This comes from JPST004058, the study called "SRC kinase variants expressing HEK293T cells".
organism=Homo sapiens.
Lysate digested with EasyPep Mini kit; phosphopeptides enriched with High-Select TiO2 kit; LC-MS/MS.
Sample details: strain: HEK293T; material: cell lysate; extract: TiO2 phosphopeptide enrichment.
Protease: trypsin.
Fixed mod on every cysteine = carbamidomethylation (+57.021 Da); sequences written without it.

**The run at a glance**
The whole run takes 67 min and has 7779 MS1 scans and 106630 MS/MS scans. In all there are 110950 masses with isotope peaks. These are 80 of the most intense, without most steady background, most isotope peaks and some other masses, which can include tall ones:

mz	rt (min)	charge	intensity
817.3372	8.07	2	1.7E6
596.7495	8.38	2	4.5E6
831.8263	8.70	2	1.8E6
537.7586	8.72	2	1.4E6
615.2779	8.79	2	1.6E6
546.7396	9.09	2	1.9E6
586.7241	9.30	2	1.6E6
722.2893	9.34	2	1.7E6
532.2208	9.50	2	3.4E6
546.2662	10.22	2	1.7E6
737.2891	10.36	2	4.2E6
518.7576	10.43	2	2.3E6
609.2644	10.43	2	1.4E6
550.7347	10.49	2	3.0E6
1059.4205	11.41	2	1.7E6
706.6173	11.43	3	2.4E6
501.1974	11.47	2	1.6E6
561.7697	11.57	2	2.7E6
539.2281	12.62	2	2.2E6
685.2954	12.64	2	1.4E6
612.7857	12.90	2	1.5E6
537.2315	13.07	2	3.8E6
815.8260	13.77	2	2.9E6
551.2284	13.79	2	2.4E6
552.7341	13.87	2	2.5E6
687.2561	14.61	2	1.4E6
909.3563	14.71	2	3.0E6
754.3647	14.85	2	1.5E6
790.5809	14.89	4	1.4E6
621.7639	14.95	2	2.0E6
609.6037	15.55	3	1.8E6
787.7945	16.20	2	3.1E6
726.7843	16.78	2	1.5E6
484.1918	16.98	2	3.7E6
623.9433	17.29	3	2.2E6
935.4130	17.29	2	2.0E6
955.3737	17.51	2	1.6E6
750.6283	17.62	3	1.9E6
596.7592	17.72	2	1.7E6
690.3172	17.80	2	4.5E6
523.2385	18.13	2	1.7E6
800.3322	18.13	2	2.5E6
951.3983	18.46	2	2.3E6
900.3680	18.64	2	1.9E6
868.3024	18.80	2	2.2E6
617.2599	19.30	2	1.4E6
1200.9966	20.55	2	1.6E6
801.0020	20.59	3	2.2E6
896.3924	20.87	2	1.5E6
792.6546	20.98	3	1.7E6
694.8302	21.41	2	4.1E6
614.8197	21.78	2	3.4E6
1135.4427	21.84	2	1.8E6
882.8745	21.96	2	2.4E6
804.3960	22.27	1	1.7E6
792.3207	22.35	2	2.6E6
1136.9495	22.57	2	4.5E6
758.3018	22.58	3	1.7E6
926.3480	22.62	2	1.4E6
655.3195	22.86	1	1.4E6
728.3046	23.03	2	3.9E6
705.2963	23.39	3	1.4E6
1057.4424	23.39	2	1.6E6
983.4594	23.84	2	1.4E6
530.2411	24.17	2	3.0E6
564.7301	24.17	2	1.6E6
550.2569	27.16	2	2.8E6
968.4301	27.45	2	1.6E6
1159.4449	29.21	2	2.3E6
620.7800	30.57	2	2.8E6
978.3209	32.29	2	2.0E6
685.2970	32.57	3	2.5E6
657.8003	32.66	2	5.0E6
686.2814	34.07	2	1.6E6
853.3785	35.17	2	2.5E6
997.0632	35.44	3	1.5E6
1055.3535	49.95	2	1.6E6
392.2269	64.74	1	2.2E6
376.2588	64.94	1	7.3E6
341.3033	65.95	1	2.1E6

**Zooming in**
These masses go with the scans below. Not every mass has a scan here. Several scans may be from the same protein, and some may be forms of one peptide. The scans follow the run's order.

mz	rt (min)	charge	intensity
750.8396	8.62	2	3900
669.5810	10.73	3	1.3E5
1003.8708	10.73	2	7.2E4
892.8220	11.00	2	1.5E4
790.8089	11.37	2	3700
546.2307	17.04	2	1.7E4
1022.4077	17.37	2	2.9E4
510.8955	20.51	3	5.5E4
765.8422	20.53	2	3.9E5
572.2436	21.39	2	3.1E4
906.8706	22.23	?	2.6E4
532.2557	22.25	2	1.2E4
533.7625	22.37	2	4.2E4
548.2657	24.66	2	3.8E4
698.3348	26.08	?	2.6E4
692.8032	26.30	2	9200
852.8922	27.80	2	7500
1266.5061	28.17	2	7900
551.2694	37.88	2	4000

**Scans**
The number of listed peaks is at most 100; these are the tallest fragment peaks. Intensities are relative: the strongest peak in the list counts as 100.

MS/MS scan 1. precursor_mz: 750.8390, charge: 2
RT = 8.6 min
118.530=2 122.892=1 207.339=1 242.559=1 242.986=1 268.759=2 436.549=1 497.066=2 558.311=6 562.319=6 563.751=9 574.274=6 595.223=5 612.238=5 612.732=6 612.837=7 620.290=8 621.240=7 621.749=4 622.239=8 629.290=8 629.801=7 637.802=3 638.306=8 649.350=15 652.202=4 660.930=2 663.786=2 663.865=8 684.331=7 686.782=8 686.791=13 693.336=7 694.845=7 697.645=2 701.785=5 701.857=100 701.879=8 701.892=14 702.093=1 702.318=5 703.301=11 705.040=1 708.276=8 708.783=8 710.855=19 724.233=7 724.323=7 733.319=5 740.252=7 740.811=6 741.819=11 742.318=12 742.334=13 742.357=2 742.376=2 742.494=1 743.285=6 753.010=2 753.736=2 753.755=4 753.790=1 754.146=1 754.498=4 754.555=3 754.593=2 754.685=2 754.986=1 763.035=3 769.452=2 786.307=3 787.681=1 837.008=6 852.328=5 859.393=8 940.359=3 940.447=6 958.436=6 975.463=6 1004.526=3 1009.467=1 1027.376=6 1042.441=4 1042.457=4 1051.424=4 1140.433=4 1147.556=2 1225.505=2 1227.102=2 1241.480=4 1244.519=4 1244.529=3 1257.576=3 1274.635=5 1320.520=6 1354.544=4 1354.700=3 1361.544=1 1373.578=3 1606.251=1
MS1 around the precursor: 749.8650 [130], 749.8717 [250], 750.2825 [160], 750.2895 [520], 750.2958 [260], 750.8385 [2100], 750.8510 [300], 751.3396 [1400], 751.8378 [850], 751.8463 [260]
Best hit: KQGNS[Phospho]QESSNTIK
Match probability: 99%
Protein: Fanconi anemia group J protein (BRIP1, Q9BX63)
Ions assigned: 562.319 -> y5 | 649.350 -> y6 +S | 1244.519 -> y11 | 686.791 -> y12^2+ +Q | 595.223 -> b5 | 852.328 -> b7 +QE | 1140.433 -> b10 +SSN | 1241.480 -> b11 +T | 621.240 -> b11^2+ | 637.802 -> y12-98^2+ | 1042.457 -> b10-98 | 612.238 -> b11-18^2+ | 612.732 -> b11-17^2+ | 701.857 -> precursor-98^2+ | 742.318 -> precursor-17^2+

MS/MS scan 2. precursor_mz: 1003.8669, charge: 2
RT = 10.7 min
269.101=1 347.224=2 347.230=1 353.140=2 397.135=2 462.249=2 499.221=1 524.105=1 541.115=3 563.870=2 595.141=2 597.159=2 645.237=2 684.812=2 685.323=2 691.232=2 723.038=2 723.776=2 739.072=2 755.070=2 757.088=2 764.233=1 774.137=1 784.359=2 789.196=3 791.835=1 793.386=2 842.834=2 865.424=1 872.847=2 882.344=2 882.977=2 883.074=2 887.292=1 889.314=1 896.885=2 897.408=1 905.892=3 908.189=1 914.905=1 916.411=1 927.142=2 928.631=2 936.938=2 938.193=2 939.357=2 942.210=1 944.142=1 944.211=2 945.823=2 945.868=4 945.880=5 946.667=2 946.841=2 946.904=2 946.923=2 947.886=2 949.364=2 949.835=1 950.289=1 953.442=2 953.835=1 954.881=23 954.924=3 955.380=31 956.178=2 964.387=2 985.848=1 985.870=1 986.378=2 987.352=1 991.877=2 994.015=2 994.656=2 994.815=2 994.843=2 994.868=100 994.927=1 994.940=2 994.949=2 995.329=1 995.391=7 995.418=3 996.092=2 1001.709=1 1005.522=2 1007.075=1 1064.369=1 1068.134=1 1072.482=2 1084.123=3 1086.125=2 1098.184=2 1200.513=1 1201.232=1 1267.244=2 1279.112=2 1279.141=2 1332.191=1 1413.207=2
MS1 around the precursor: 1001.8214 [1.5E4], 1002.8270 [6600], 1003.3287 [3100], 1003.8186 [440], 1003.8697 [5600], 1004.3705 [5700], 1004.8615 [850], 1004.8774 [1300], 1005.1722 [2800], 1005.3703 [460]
Best hit: EDT[Phospho]DHEEKAS[Phospho]NEDVTK
Match probability: 85%
Protein: PC4 and SFRS1-interacting protein (PSIP1, O75475)
Ions assigned: 347.230 -> y3 +VTK | 462.249 -> y4 +D | 1200.513 -> y10 | 939.357 -> y15^2+ | 541.115 -> b4 | 1064.369 -> b8 | 684.812 -> y12-98^2+ | 789.196 -> b6-18 | 764.233 -> b12-18^2+ | 954.881 -> precursor-98^2+ | 994.868 -> precursor-18^2+ | 955.380 -> precursor-98^2+ isotope

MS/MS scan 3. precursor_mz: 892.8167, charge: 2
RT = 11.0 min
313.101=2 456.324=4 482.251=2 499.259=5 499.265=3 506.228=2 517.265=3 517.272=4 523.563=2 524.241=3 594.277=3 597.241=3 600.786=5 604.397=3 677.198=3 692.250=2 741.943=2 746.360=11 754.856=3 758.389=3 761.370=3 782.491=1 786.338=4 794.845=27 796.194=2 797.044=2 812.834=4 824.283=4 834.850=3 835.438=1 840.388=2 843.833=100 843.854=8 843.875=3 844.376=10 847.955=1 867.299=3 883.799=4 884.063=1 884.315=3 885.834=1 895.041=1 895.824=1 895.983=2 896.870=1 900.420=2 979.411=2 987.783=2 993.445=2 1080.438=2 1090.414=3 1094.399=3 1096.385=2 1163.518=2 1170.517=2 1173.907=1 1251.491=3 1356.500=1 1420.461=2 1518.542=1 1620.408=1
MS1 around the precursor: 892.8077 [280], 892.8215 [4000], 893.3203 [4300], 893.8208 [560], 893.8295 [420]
Best hit: HEVSASTQS[Phospho]T[Phospho]PASS[Phospho]R
Match probability: 10%
Other contenders: HEVSASTQS[Phospho]T[Phospho]PAS[Phospho]SR 10%; HEVSAS[Phospho]TQST[Phospho]PASS[Phospho]R 5%; HEVSAS[Phospho]TQST[Phospho]PAS[Phospho]SR 5%
Protein: Spectrin beta chain, non-erythrocytic 1 (SPTBN1, Q01082), if the peptide is right
Ions assigned for the first candidate: 597.241 -> y5 | 1518.542 -> y13 | 824.283 -> y14^2+ +E | 524.241 -> b5 | 840.388 -> b8 +STQ | 1356.500 -> b12 | 499.265 -> y5-98 | 506.228 -> b5-18 | 1090.414 -> b10-98 | 843.833 -> precursor-98^2+ | 883.799 -> precursor-18^2+ | 884.315 -> precursor-17^2+

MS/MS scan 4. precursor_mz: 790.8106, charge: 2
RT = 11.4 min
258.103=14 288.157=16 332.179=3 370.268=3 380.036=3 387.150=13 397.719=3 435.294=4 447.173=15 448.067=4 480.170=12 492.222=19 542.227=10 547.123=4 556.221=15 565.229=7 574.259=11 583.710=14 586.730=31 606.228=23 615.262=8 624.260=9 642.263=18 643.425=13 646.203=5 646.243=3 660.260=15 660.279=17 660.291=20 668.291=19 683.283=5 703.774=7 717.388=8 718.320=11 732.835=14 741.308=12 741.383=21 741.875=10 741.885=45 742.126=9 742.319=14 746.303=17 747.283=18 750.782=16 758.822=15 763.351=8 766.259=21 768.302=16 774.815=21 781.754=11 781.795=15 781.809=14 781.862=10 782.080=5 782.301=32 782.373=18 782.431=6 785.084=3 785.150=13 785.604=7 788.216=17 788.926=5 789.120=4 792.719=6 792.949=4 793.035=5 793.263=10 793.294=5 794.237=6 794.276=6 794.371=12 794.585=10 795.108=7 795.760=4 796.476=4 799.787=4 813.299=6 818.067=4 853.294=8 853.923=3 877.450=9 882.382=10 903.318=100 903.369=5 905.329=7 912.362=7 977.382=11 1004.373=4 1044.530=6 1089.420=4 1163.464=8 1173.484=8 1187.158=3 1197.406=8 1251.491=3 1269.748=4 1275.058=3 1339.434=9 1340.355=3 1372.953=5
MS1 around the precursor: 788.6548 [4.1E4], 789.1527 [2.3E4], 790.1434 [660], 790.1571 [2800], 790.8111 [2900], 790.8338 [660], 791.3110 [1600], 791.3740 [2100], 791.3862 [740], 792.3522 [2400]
Best hit: SSSETSVHCTSY[Phospho]R
Match probability: 99%
Protein: AF4/FMR2 family member 3 (AFF3, P51826)
Ions assigned: 606.228 -> y4 | 766.259 -> y5 +C | 903.318 -> y6 +H | 1089.420 -> y8 +SV | 660.260 -> y10^2+ +ET | 703.774 -> y11^2+ +S | 1163.464 -> b11 | 586.730 -> y9-18^2+ | 660.279 -> b7-18 | 781.795 -> precursor-18^2+ | 288.157 -> int(TSV)

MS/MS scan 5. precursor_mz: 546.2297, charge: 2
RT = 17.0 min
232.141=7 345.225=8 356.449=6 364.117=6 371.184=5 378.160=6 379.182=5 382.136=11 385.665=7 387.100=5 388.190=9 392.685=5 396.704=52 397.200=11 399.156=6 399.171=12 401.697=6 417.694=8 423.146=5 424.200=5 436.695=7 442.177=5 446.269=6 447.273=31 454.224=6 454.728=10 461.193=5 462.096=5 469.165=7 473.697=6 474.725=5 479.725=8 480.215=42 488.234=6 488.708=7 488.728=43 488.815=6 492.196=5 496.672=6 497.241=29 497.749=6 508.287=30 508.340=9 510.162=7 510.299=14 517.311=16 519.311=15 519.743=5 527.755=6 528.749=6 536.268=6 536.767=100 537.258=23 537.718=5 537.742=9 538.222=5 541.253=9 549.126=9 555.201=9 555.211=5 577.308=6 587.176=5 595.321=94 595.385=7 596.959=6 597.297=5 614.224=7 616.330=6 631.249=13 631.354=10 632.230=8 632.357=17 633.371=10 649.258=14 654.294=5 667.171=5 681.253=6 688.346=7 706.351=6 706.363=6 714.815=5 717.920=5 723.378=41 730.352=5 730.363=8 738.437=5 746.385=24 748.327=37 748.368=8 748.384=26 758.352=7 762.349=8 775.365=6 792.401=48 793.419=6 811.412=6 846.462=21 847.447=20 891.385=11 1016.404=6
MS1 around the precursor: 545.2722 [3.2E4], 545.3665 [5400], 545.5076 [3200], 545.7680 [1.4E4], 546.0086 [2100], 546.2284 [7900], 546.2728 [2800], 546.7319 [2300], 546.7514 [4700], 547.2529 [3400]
Best hit: SNS[Phospho]QSYIGR
Match probability: 85%
Other contenders: S[Phospho]NSQSYIGR 15%
Protein: Serine/threonine-protein kinase D1 (PRKD1, Q15139)
Ions assigned for the first candidate: 232.141 -> y2 +GR | 345.225 -> y3 +I | 508.287 -> y4 +Y | 595.321 -> y5 +S | 723.378 -> y6 +Q | 577.308 -> y5-18 | 706.351 -> y6-17 | 792.401 -> y7-98 | 396.704 -> y7-98^2+ | 649.258 -> b6-98 | 762.349 -> b7-98 | 497.241 -> precursor-98^2+ | 537.718 -> precursor-17^2+ | 538.222 -> precursor-17^2+ isotope

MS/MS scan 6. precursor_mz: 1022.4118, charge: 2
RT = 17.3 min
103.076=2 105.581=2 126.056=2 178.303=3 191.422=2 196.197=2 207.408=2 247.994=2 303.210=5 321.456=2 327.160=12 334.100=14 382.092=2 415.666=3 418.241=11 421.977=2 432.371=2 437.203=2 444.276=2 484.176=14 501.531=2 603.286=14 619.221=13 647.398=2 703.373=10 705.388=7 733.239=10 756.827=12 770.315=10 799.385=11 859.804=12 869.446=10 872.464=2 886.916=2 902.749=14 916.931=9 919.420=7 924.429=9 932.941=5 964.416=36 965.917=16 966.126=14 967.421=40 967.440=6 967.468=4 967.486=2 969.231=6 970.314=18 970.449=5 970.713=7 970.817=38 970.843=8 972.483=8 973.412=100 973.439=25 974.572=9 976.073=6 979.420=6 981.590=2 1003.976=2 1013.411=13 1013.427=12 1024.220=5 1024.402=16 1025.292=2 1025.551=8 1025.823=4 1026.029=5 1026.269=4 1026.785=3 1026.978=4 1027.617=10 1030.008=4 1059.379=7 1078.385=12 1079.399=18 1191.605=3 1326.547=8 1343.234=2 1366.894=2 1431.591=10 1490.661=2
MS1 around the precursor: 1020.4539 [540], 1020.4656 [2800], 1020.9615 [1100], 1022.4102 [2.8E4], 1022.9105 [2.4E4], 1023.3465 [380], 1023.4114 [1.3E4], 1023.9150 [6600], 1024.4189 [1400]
Best hit: T[Phospho]SSKESS[Phospho]PIPS[Phospho]PTSDRK
Match probability: 25%
Other contenders: T[Phospho]SSKES[Phospho]SPIPS[Phospho]PTSDRK 15%; TS[Phospho]SKES[Phospho]SPIPS[Phospho]PTSDRK 5%; TS[Phospho]SKESS[Phospho]PIPS[Phospho]PTSDRK 5%
Protein: Spectrin beta chain, non-erythrocytic 1 (SPTBN1, Q01082), if the peptide is right
Ions assigned for the first candidate: 303.210 -> y2 +RK | 418.241 -> y3 +D | 703.373 -> y6 +PTS | 967.421 -> y8 +PS[Phospho] | 1431.591 -> y12 | 484.176 -> b4 | 869.446 -> y8-98 | 1326.547 -> y11-18 | 979.420 -> b9-98 | 1059.379 -> b9-18 | 973.412 -> precursor-98^2+ | 1013.411 -> precursor-18^2+

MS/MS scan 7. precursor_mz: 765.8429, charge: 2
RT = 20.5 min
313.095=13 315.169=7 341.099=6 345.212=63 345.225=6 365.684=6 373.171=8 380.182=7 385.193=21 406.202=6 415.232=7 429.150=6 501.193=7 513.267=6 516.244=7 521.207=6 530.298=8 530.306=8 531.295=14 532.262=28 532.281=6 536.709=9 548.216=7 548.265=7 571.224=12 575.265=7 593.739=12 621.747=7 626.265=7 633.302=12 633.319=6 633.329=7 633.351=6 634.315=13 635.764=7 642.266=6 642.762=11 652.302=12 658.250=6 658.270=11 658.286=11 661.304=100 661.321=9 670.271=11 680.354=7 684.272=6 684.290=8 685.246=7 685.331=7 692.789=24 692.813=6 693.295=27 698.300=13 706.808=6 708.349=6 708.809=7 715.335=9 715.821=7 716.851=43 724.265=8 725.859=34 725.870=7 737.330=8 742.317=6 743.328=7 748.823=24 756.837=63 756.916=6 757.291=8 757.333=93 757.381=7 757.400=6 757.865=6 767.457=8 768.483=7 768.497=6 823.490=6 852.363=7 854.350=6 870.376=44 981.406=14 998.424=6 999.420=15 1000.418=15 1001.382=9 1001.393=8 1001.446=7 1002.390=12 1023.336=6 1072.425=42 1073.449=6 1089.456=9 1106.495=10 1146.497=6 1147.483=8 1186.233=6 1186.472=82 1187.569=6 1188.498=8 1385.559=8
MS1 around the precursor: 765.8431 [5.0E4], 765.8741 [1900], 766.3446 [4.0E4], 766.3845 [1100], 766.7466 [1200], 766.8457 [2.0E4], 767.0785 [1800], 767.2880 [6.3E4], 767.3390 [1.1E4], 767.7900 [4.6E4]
Best hit: GGNRFEPY[Phospho]ANPTK
Match probability: 99%
Protein: Heterogeneous nuclear ribonucleoprotein M (HNRNPM, P52272)
Ions assigned: 345.212 -> y3 +PTK | 530.298 -> y5 +AN | 870.376 -> y7 +PY[Phospho] | 999.420 -> y8 +E | 1146.497 -> y9 +F | 708.809 -> y11^2+ +NR | 737.330 -> y12^2+ +G | 385.193 -> b4 | 532.262 -> b5 +F | 661.304 -> b6 +E | 1001.382 -> b8 +PY[Phospho] | 501.193 -> b8^2+ | 1072.425 -> b9 +A | 536.709 -> b9^2+ | 1186.472 -> b10 +N | 593.739 -> b10^2+ | 642.266 -> b11^2+ +P | 692.789 -> b12^2+ +T | 513.267 -> y5-17 | 852.363 -> y7-18 | 981.406 -> y8-18 | 684.272 -> b12-17^2+ | 716.851 -> precursor-98^2+ | 756.837 -> precursor-18^2+ | 757.333 -> precursor-17^2+ | 693.295 -> b12^2+ isotope | 1000.418 -> y8 isotope

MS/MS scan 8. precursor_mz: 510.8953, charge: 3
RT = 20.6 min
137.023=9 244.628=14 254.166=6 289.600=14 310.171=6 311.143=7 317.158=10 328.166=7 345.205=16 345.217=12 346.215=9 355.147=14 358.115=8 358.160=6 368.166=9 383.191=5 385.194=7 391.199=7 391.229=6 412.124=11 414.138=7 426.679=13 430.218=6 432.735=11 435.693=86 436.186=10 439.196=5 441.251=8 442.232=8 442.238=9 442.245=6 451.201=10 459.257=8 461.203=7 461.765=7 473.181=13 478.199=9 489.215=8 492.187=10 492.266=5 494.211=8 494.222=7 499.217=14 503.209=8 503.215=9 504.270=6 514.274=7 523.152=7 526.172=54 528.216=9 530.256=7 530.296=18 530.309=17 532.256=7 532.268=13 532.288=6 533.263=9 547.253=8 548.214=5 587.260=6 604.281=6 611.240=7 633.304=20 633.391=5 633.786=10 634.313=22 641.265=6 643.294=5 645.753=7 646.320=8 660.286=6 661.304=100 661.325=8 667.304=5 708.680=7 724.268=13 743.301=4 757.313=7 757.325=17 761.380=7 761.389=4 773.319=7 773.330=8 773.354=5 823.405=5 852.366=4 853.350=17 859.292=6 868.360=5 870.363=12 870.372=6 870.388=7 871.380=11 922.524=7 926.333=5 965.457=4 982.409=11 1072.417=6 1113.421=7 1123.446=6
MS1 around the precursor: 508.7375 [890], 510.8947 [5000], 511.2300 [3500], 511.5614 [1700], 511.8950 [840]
The same neutral mass as scan 7, at another charge and at about the same time. The peaks in common include scan 7's b4, b5, b6, b9, y3, y5 and y7.
Best hit: GGNRFEPY[Phospho]ANPTK
Match probability: 99%
Protein: Heterogeneous nuclear ribonucleoprotein M (HNRNPM, P52272)
Ions assigned: 345.217 -> y3 +PTK | 459.257 -> y4 +N | 530.296 -> y5 +A | 773.319 -> y6 +Y[Phospho] | 870.372 -> y7 +P | 435.693 -> y7^2+ | 385.194 -> b4 | 532.268 -> b5 +F | 661.304 -> b6 +E | 1072.417 -> b9 +PY[Phospho]A | 441.251 -> y4-18 | 442.232 -> y4-17 | 852.366 -> y7-18 | 853.350 -> y7-17 | 426.679 -> y7-18^2+ | 982.409 -> y8-17 | 368.166 -> b4-17 | 643.294 -> b6-18 | 492.187 -> b8-18^2+ | 504.270 -> a5 | 412.124 -> int(PY[Phospho]A) | 526.172 -> int(PY[Phospho]AN) | 724.268 -> int(PY[Phospho]ANPT)

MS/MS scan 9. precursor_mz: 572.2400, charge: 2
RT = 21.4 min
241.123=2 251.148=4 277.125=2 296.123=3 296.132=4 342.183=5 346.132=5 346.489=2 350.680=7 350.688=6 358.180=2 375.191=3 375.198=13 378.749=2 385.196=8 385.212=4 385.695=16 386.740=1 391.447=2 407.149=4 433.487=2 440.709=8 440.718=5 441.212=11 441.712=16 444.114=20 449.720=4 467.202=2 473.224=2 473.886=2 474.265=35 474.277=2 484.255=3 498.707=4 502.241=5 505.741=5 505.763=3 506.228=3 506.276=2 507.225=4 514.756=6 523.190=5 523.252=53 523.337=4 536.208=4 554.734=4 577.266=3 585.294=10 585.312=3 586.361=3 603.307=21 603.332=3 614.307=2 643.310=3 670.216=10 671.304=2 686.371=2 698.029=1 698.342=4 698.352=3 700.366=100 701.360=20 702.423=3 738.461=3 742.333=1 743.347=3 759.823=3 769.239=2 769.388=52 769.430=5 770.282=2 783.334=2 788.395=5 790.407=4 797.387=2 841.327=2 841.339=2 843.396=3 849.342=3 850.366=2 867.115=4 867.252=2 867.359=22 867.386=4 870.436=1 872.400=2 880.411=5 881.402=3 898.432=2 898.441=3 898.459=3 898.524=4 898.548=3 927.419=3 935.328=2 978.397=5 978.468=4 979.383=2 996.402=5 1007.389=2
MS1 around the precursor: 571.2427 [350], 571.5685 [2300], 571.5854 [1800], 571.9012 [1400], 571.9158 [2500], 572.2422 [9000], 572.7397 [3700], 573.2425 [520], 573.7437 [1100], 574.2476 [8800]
Best hit: FES[Phospho]PEVAER
Match probability: 99%
Protein: Heterogeneous nuclear ribonucleoprotein M (HNRNPM, P52272)
Ions assigned: 375.198 -> y3 +AER | 474.265 -> y4 +V | 603.307 -> y5 +E | 700.366 -> y6 +P | 350.688 -> y6^2+ | 867.359 -> y7 +S[Phospho] | 996.402 -> y8 +E | 498.707 -> y8^2+ | 444.114 -> b3 +FES[Phospho] | 670.216 -> b5 +PE | 585.294 -> y5-18 | 769.388 -> y7-98 | 849.342 -> y7-18 | 385.196 -> y7-98^2+ | 898.432 -> y8-98 | 978.397 -> y8-18 | 979.383 -> y8-17 | 449.720 -> y8-98^2+ | 671.304 -> b6-98 | 742.333 -> b7-98 | 523.252 -> precursor-98^2+

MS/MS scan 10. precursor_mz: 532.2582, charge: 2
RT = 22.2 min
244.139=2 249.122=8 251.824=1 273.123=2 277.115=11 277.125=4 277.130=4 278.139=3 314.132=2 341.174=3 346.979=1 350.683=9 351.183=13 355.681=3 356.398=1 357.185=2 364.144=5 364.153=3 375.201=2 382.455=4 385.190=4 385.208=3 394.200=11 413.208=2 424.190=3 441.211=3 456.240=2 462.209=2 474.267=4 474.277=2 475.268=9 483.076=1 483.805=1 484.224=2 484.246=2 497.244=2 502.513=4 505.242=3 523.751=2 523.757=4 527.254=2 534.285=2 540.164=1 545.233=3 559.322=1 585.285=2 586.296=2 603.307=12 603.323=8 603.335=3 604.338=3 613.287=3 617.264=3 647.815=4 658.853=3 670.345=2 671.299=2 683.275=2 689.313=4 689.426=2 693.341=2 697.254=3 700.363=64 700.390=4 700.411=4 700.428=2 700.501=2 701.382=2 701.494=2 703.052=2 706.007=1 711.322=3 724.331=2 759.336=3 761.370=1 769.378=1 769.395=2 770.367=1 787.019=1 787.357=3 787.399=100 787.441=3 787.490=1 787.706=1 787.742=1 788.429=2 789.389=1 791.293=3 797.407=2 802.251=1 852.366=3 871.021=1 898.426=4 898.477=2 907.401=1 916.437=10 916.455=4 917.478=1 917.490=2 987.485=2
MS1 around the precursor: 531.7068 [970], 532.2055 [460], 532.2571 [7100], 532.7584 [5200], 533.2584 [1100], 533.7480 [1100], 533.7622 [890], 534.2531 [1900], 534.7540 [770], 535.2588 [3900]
Relative to scan 9, this peptide measures about 79.96 Da lighter. Shared peaks include that scan's y3, y4, y5, y6 and y6^2+. Moved by the same mass: scan 9's b3 to 364.153, y7 to 787.399, y8 to 916.437.
Best hit: FESPEVAER
Match probability: 99%
Protein: Heterogeneous nuclear ribonucleoprotein M (HNRNPM, P52272)
Ions assigned: 375.201 -> y3 +AER | 474.267 -> y4 +V | 603.307 -> y5 +E | 700.363 -> y6 +P | 350.683 -> y6^2+ | 787.399 -> y7 +S | 394.200 -> y7^2+ | 916.437 -> y8 +E | 277.115 -> b2 +FE | 364.153 -> b3 +S | 689.313 -> b6 +PEV | 357.185 -> y3-18 | 769.378 -> y7-18 | 770.367 -> y7-17 | 385.190 -> y7-18^2+ | 898.426 -> y8-18 | 671.299 -> b6-18 | 249.122 -> a2 | 523.751 -> precursor-17^2+ | 314.132 -> int(ESP)

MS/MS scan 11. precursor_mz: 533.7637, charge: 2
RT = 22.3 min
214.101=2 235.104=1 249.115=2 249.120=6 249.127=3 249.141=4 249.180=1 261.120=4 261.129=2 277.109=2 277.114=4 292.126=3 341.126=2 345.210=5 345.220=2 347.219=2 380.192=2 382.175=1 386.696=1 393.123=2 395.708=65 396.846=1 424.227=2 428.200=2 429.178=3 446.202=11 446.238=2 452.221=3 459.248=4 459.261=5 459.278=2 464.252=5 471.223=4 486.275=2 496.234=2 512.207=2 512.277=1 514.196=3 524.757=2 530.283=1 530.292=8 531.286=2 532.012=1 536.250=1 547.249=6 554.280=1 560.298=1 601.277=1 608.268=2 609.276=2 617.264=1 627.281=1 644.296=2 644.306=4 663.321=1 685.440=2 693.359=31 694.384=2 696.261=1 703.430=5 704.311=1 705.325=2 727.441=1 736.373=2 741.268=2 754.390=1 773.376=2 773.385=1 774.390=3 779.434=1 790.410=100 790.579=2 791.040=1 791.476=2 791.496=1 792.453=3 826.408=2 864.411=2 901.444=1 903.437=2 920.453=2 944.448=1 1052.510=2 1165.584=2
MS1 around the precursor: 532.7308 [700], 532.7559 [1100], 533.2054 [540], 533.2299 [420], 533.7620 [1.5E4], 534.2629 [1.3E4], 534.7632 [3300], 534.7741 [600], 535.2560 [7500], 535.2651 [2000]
Relative to scan 8, this peptide measures about 464.15 Da lighter. Recurring here: scan 8's y3, y4 and y5. Moved by the same mass: that scan's b9 to 608.268 (b5 here).
Best hit: FEPYANPTK
Match probability: 99%
Protein: Heterogeneous nuclear ribonucleoprotein M (HNRNPM, P52272)
Ions assigned: 345.210 -> y3 +PTK | 459.261 -> y4 +N | 530.292 -> y5 +A | 693.359 -> y6 +Y | 790.410 -> y7 +P | 395.708 -> y7^2+ | 277.114 -> b2 +FE | 608.268 -> b5 +PYA | 512.277 -> y5-18 | 773.385 -> y7-17 | 386.696 -> y7-18^2+ | 901.444 -> y8-18 | 704.311 -> b6-18 | 249.120 -> a2 | 524.757 -> precursor-18^2+ | 261.120 -> int(PY) | 446.202 -> int(PYAN) | 644.306 -> int(PYANPT)

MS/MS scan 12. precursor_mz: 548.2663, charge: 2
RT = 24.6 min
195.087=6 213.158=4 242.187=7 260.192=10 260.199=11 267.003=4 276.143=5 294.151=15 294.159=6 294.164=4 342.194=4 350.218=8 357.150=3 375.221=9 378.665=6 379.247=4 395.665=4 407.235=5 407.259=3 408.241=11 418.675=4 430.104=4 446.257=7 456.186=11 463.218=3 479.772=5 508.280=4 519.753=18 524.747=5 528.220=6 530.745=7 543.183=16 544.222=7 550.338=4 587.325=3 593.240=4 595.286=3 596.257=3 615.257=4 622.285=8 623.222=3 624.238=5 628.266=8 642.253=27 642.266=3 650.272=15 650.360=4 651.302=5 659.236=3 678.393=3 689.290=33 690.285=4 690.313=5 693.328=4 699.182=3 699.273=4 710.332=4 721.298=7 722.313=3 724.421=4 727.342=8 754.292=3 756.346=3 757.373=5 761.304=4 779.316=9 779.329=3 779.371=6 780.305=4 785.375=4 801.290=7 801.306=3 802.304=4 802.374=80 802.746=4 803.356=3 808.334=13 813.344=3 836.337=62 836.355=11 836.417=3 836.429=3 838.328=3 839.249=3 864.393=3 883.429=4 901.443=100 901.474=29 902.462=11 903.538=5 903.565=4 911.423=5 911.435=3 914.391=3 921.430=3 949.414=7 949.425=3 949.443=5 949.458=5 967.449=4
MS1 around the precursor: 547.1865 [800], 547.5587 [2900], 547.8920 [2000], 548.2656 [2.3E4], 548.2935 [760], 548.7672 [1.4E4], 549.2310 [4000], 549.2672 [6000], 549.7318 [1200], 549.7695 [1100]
Best hit: GHVLY[Phospho]ADIK
Match probability: 99%
Protein: Heterogeneous nuclear ribonucleoprotein M (HNRNPM, P52272)
Ions assigned: 260.199 -> y2 +IK | 375.221 -> y3 +D | 446.257 -> y4 +A | 689.290 -> y5 +Y[Phospho] | 802.374 -> y6 +L | 901.443 -> y7 +V | 519.753 -> y8^2+ +H | 195.087 -> b2 +GH | 294.159 -> b3 +V | 407.235 -> b4 +L | 650.272 -> b5 +Y[Phospho] | 721.298 -> b6 +A | 836.337 -> b7 +D | 418.675 -> b7^2+ | 949.414 -> b8 +I | 242.187 -> y2-18 | 883.429 -> y7-18 | 276.143 -> b3-18 | 379.247 -> a4 | 808.334 -> a7 | 213.158 -> int(VL) | 350.218 -> int(HVL) | 430.104 -> int(Y[Phospho]AD) | 456.186 -> int(VLY[Phospho]) | 543.183 -> int(LY[Phospho]AD)

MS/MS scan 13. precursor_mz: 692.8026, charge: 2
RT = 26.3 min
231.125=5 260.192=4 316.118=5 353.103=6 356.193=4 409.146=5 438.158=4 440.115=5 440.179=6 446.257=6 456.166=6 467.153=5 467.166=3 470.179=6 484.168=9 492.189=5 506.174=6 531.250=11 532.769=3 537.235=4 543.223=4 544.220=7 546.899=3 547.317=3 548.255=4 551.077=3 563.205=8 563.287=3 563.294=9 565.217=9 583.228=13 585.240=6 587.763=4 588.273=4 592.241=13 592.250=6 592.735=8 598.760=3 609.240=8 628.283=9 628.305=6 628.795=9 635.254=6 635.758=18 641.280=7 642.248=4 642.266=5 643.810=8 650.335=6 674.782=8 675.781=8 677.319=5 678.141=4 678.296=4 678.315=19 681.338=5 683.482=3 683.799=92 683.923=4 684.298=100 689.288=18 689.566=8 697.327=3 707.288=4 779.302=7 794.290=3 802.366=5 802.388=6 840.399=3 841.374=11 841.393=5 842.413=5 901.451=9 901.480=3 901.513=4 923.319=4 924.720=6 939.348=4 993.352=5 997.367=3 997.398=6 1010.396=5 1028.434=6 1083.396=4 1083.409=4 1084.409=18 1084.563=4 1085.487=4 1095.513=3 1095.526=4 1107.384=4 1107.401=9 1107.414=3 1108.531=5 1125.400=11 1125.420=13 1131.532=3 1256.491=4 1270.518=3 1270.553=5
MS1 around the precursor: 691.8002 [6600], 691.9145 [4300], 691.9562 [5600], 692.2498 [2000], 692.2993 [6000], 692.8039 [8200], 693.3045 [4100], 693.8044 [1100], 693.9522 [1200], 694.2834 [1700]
Relative to scan 12, the neutral mass is about 289.07 Da heavier. Recurring here: that scan's y2, y4, y5, y6 and y7. Shifted by that mass, divided by the ion's charge: scan 12's b2 to 484.168 (b4 here), b3 to 583.228 (b5 here), b5 to 939.348 (b7 here), b7 to 1125.400 (b9 here), b7^2+ to 563.205 (b9^2+ here).
Best hit: ECGHVLY[Phospho]ADIK
Match probability: 99%
Protein: Heterogeneous nuclear ribonucleoprotein M (HNRNPM, P52272)
Ions assigned: 260.192 -> y2 +IK | 446.257 -> y4 +AD | 689.288 -> y5 +Y[Phospho] | 802.366 -> y6 +L | 901.451 -> y7 +V | 1095.526 -> y9 +GH | 548.255 -> y9^2+ | 628.283 -> y10^2+ +C | 484.168 -> b4 | 583.228 -> b5 +V | 939.348 -> b7 +LY[Phospho] | 470.179 -> b7^2+ | 1010.396 -> b8 +A | 1125.400 -> b9 +D | 563.205 -> b9^2+ | 565.217 -> b5-18 | 678.296 -> b6-18 | 1107.401 -> b9-18 | 456.166 -> a4 | 643.810 -> precursor-98^2+ | 683.799 -> precursor-18^2+ | 684.298 -> precursor-17^2+

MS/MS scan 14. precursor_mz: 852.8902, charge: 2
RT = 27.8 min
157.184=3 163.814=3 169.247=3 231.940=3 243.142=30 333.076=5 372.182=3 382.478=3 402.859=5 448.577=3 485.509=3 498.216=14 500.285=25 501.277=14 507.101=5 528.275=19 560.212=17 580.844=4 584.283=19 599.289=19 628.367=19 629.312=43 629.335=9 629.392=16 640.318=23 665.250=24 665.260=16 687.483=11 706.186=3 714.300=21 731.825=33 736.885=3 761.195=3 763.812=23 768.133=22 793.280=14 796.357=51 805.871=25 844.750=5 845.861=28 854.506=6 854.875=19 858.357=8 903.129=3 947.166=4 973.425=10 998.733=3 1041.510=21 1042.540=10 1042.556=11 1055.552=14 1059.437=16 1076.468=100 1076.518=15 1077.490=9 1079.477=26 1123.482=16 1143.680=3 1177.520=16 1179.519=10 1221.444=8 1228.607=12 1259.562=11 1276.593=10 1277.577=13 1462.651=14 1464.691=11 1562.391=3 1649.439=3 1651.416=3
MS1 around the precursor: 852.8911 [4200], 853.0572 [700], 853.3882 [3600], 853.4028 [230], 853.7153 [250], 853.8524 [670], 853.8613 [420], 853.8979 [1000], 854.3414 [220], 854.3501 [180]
Best hit: LEGEVTPNSLSTSY[Phospho]K
Match probability: 99%
Protein: Ankyrin repeat and KH domain-containing protein 1 (ANKHD1, Q8IWZ3)
Ions assigned: 665.250 -> y5 | 1076.468 -> y9 | 1177.520 -> y10 +T | 1276.593 -> y11 +V | 1462.651 -> y13 +GE | 731.825 -> y13^2+ | 796.357 -> y14^2+ +E | 528.275 -> b5 | 629.312 -> b6 +T | 1228.607 -> b12 | 560.212 -> y4-18 | 1059.437 -> y9-17 | 1259.562 -> y11-17

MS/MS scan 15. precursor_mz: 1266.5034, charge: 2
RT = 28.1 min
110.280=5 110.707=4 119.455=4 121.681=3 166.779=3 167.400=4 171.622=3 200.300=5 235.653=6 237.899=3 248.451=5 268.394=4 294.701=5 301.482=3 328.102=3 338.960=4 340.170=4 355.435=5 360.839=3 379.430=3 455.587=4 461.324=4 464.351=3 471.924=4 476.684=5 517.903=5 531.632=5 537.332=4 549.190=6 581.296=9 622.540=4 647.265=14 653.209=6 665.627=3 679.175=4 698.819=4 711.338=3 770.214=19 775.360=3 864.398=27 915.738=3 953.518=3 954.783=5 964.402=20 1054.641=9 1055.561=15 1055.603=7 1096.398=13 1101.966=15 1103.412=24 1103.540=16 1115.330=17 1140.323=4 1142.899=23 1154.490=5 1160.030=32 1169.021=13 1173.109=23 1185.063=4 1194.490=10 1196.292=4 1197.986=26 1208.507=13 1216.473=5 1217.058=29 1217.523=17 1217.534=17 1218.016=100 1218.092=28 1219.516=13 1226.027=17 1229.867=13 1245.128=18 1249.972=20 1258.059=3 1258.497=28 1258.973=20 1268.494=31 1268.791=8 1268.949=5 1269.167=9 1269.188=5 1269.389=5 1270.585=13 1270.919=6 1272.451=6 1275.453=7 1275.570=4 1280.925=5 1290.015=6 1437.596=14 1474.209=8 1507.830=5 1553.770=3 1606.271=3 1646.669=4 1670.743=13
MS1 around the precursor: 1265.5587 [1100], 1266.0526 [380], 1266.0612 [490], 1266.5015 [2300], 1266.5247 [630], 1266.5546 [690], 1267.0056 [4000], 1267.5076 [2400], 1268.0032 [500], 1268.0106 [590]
Best hit: MAETVDTSEMVNGATEQRTS[Phospho]S[Phospho]K
Match probability: 25%
Other contenders: MAETVDTSEMVNGATEQRT[Phospho]SS[Phospho]K 15%; MAETVDTSEMVNGAT[Phospho]EQRTSS[Phospho]K 10%; MAETVDTSEMVNGATEQRT[Phospho]S[Phospho]SK 5%
Protein: Spectrin beta chain, non-erythrocytic 1 (SPTBN1, Q01082), if the peptide is right
Ions assigned for the first candidate: 1096.398 -> y8 | 647.265 -> b6 | 1194.490 -> b11 | 1217.523 -> precursor-98^2+

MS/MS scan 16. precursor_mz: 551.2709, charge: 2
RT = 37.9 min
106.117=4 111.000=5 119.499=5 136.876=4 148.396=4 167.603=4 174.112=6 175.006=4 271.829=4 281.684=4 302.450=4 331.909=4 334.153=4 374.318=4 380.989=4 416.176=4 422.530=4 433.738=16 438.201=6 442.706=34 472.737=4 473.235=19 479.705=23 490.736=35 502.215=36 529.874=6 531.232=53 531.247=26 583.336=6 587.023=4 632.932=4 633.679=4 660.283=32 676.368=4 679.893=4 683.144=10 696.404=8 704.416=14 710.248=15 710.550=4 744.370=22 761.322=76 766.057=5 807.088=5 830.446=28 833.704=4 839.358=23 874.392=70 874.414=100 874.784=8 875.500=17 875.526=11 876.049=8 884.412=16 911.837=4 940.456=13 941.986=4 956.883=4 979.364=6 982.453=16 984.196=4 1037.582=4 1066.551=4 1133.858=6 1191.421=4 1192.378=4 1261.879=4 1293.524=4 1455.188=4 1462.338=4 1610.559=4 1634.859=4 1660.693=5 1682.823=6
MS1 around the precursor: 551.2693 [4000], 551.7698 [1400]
Best hit: NILTEIY[Phospho]R
Match probability: 95%
Protein: Ras-related protein Rab-11B (RAB11B, Q15907)
Ions assigned: 531.232 -> y3 +IY[Phospho]R | 660.283 -> y4 +E | 761.322 -> y5 +T | 874.414 -> y6 +L

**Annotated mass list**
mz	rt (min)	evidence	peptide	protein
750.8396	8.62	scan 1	KQGNS[Phospho]QESSNTIK	BRIP1
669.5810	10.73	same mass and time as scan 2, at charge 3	EDT[Phospho]DHEEKAS[Phospho]NEDVTK	PSIP1
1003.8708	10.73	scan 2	EDT[Phospho]DHEEKAS[Phospho]NEDVTK	PSIP1
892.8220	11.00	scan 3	HEVSASTQS[Phospho]T[Phospho]PASS[Phospho]R (only a guess)	SPTBN1, if the peptide is right
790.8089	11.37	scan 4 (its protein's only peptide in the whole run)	SSSETSVHCTSY[Phospho]R	AFF3 (rests on one peptide)
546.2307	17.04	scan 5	SNS[Phospho]QSYIGR (site uncertain)	PRKD1
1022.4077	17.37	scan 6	T[Phospho]SSKESS[Phospho]PIPS[Phospho]PTSDRK (only a guess)	SPTBN1, if the peptide is right
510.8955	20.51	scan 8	GGNRFEPY[Phospho]ANPTK	HNRNPM
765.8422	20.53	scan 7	GGNRFEPY[Phospho]ANPTK	HNRNPM
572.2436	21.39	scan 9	FES[Phospho]PEVAER	HNRNPM
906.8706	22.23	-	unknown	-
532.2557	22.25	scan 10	FESPEVAER	HNRNPM
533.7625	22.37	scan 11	FEPYANPTK	HNRNPM
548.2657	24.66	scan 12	GHVLY[Phospho]ADIK	HNRNPM
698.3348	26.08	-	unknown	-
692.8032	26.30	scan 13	ECGHVLY[Phospho]ADIK	HNRNPM
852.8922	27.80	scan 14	LEGEVTPNSLSTSY[Phospho]K	ANKHD1
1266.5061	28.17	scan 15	MAETVDTSEMVNGATEQRTS[Phospho]S[Phospho]K (only a guess)	SPTBN1, if the peptide is right
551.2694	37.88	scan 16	NILTEIY[Phospho]R	RAB11B

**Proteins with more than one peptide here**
- Scans 7, 8, 9, 10, 11, 12 and 13: 5 peptides of Heterogeneous nuclear ribonucleoprotein M (HNRNPM, P52272). These scans cover residues 57-69, 675-685 and 699-707 of its 730 residues.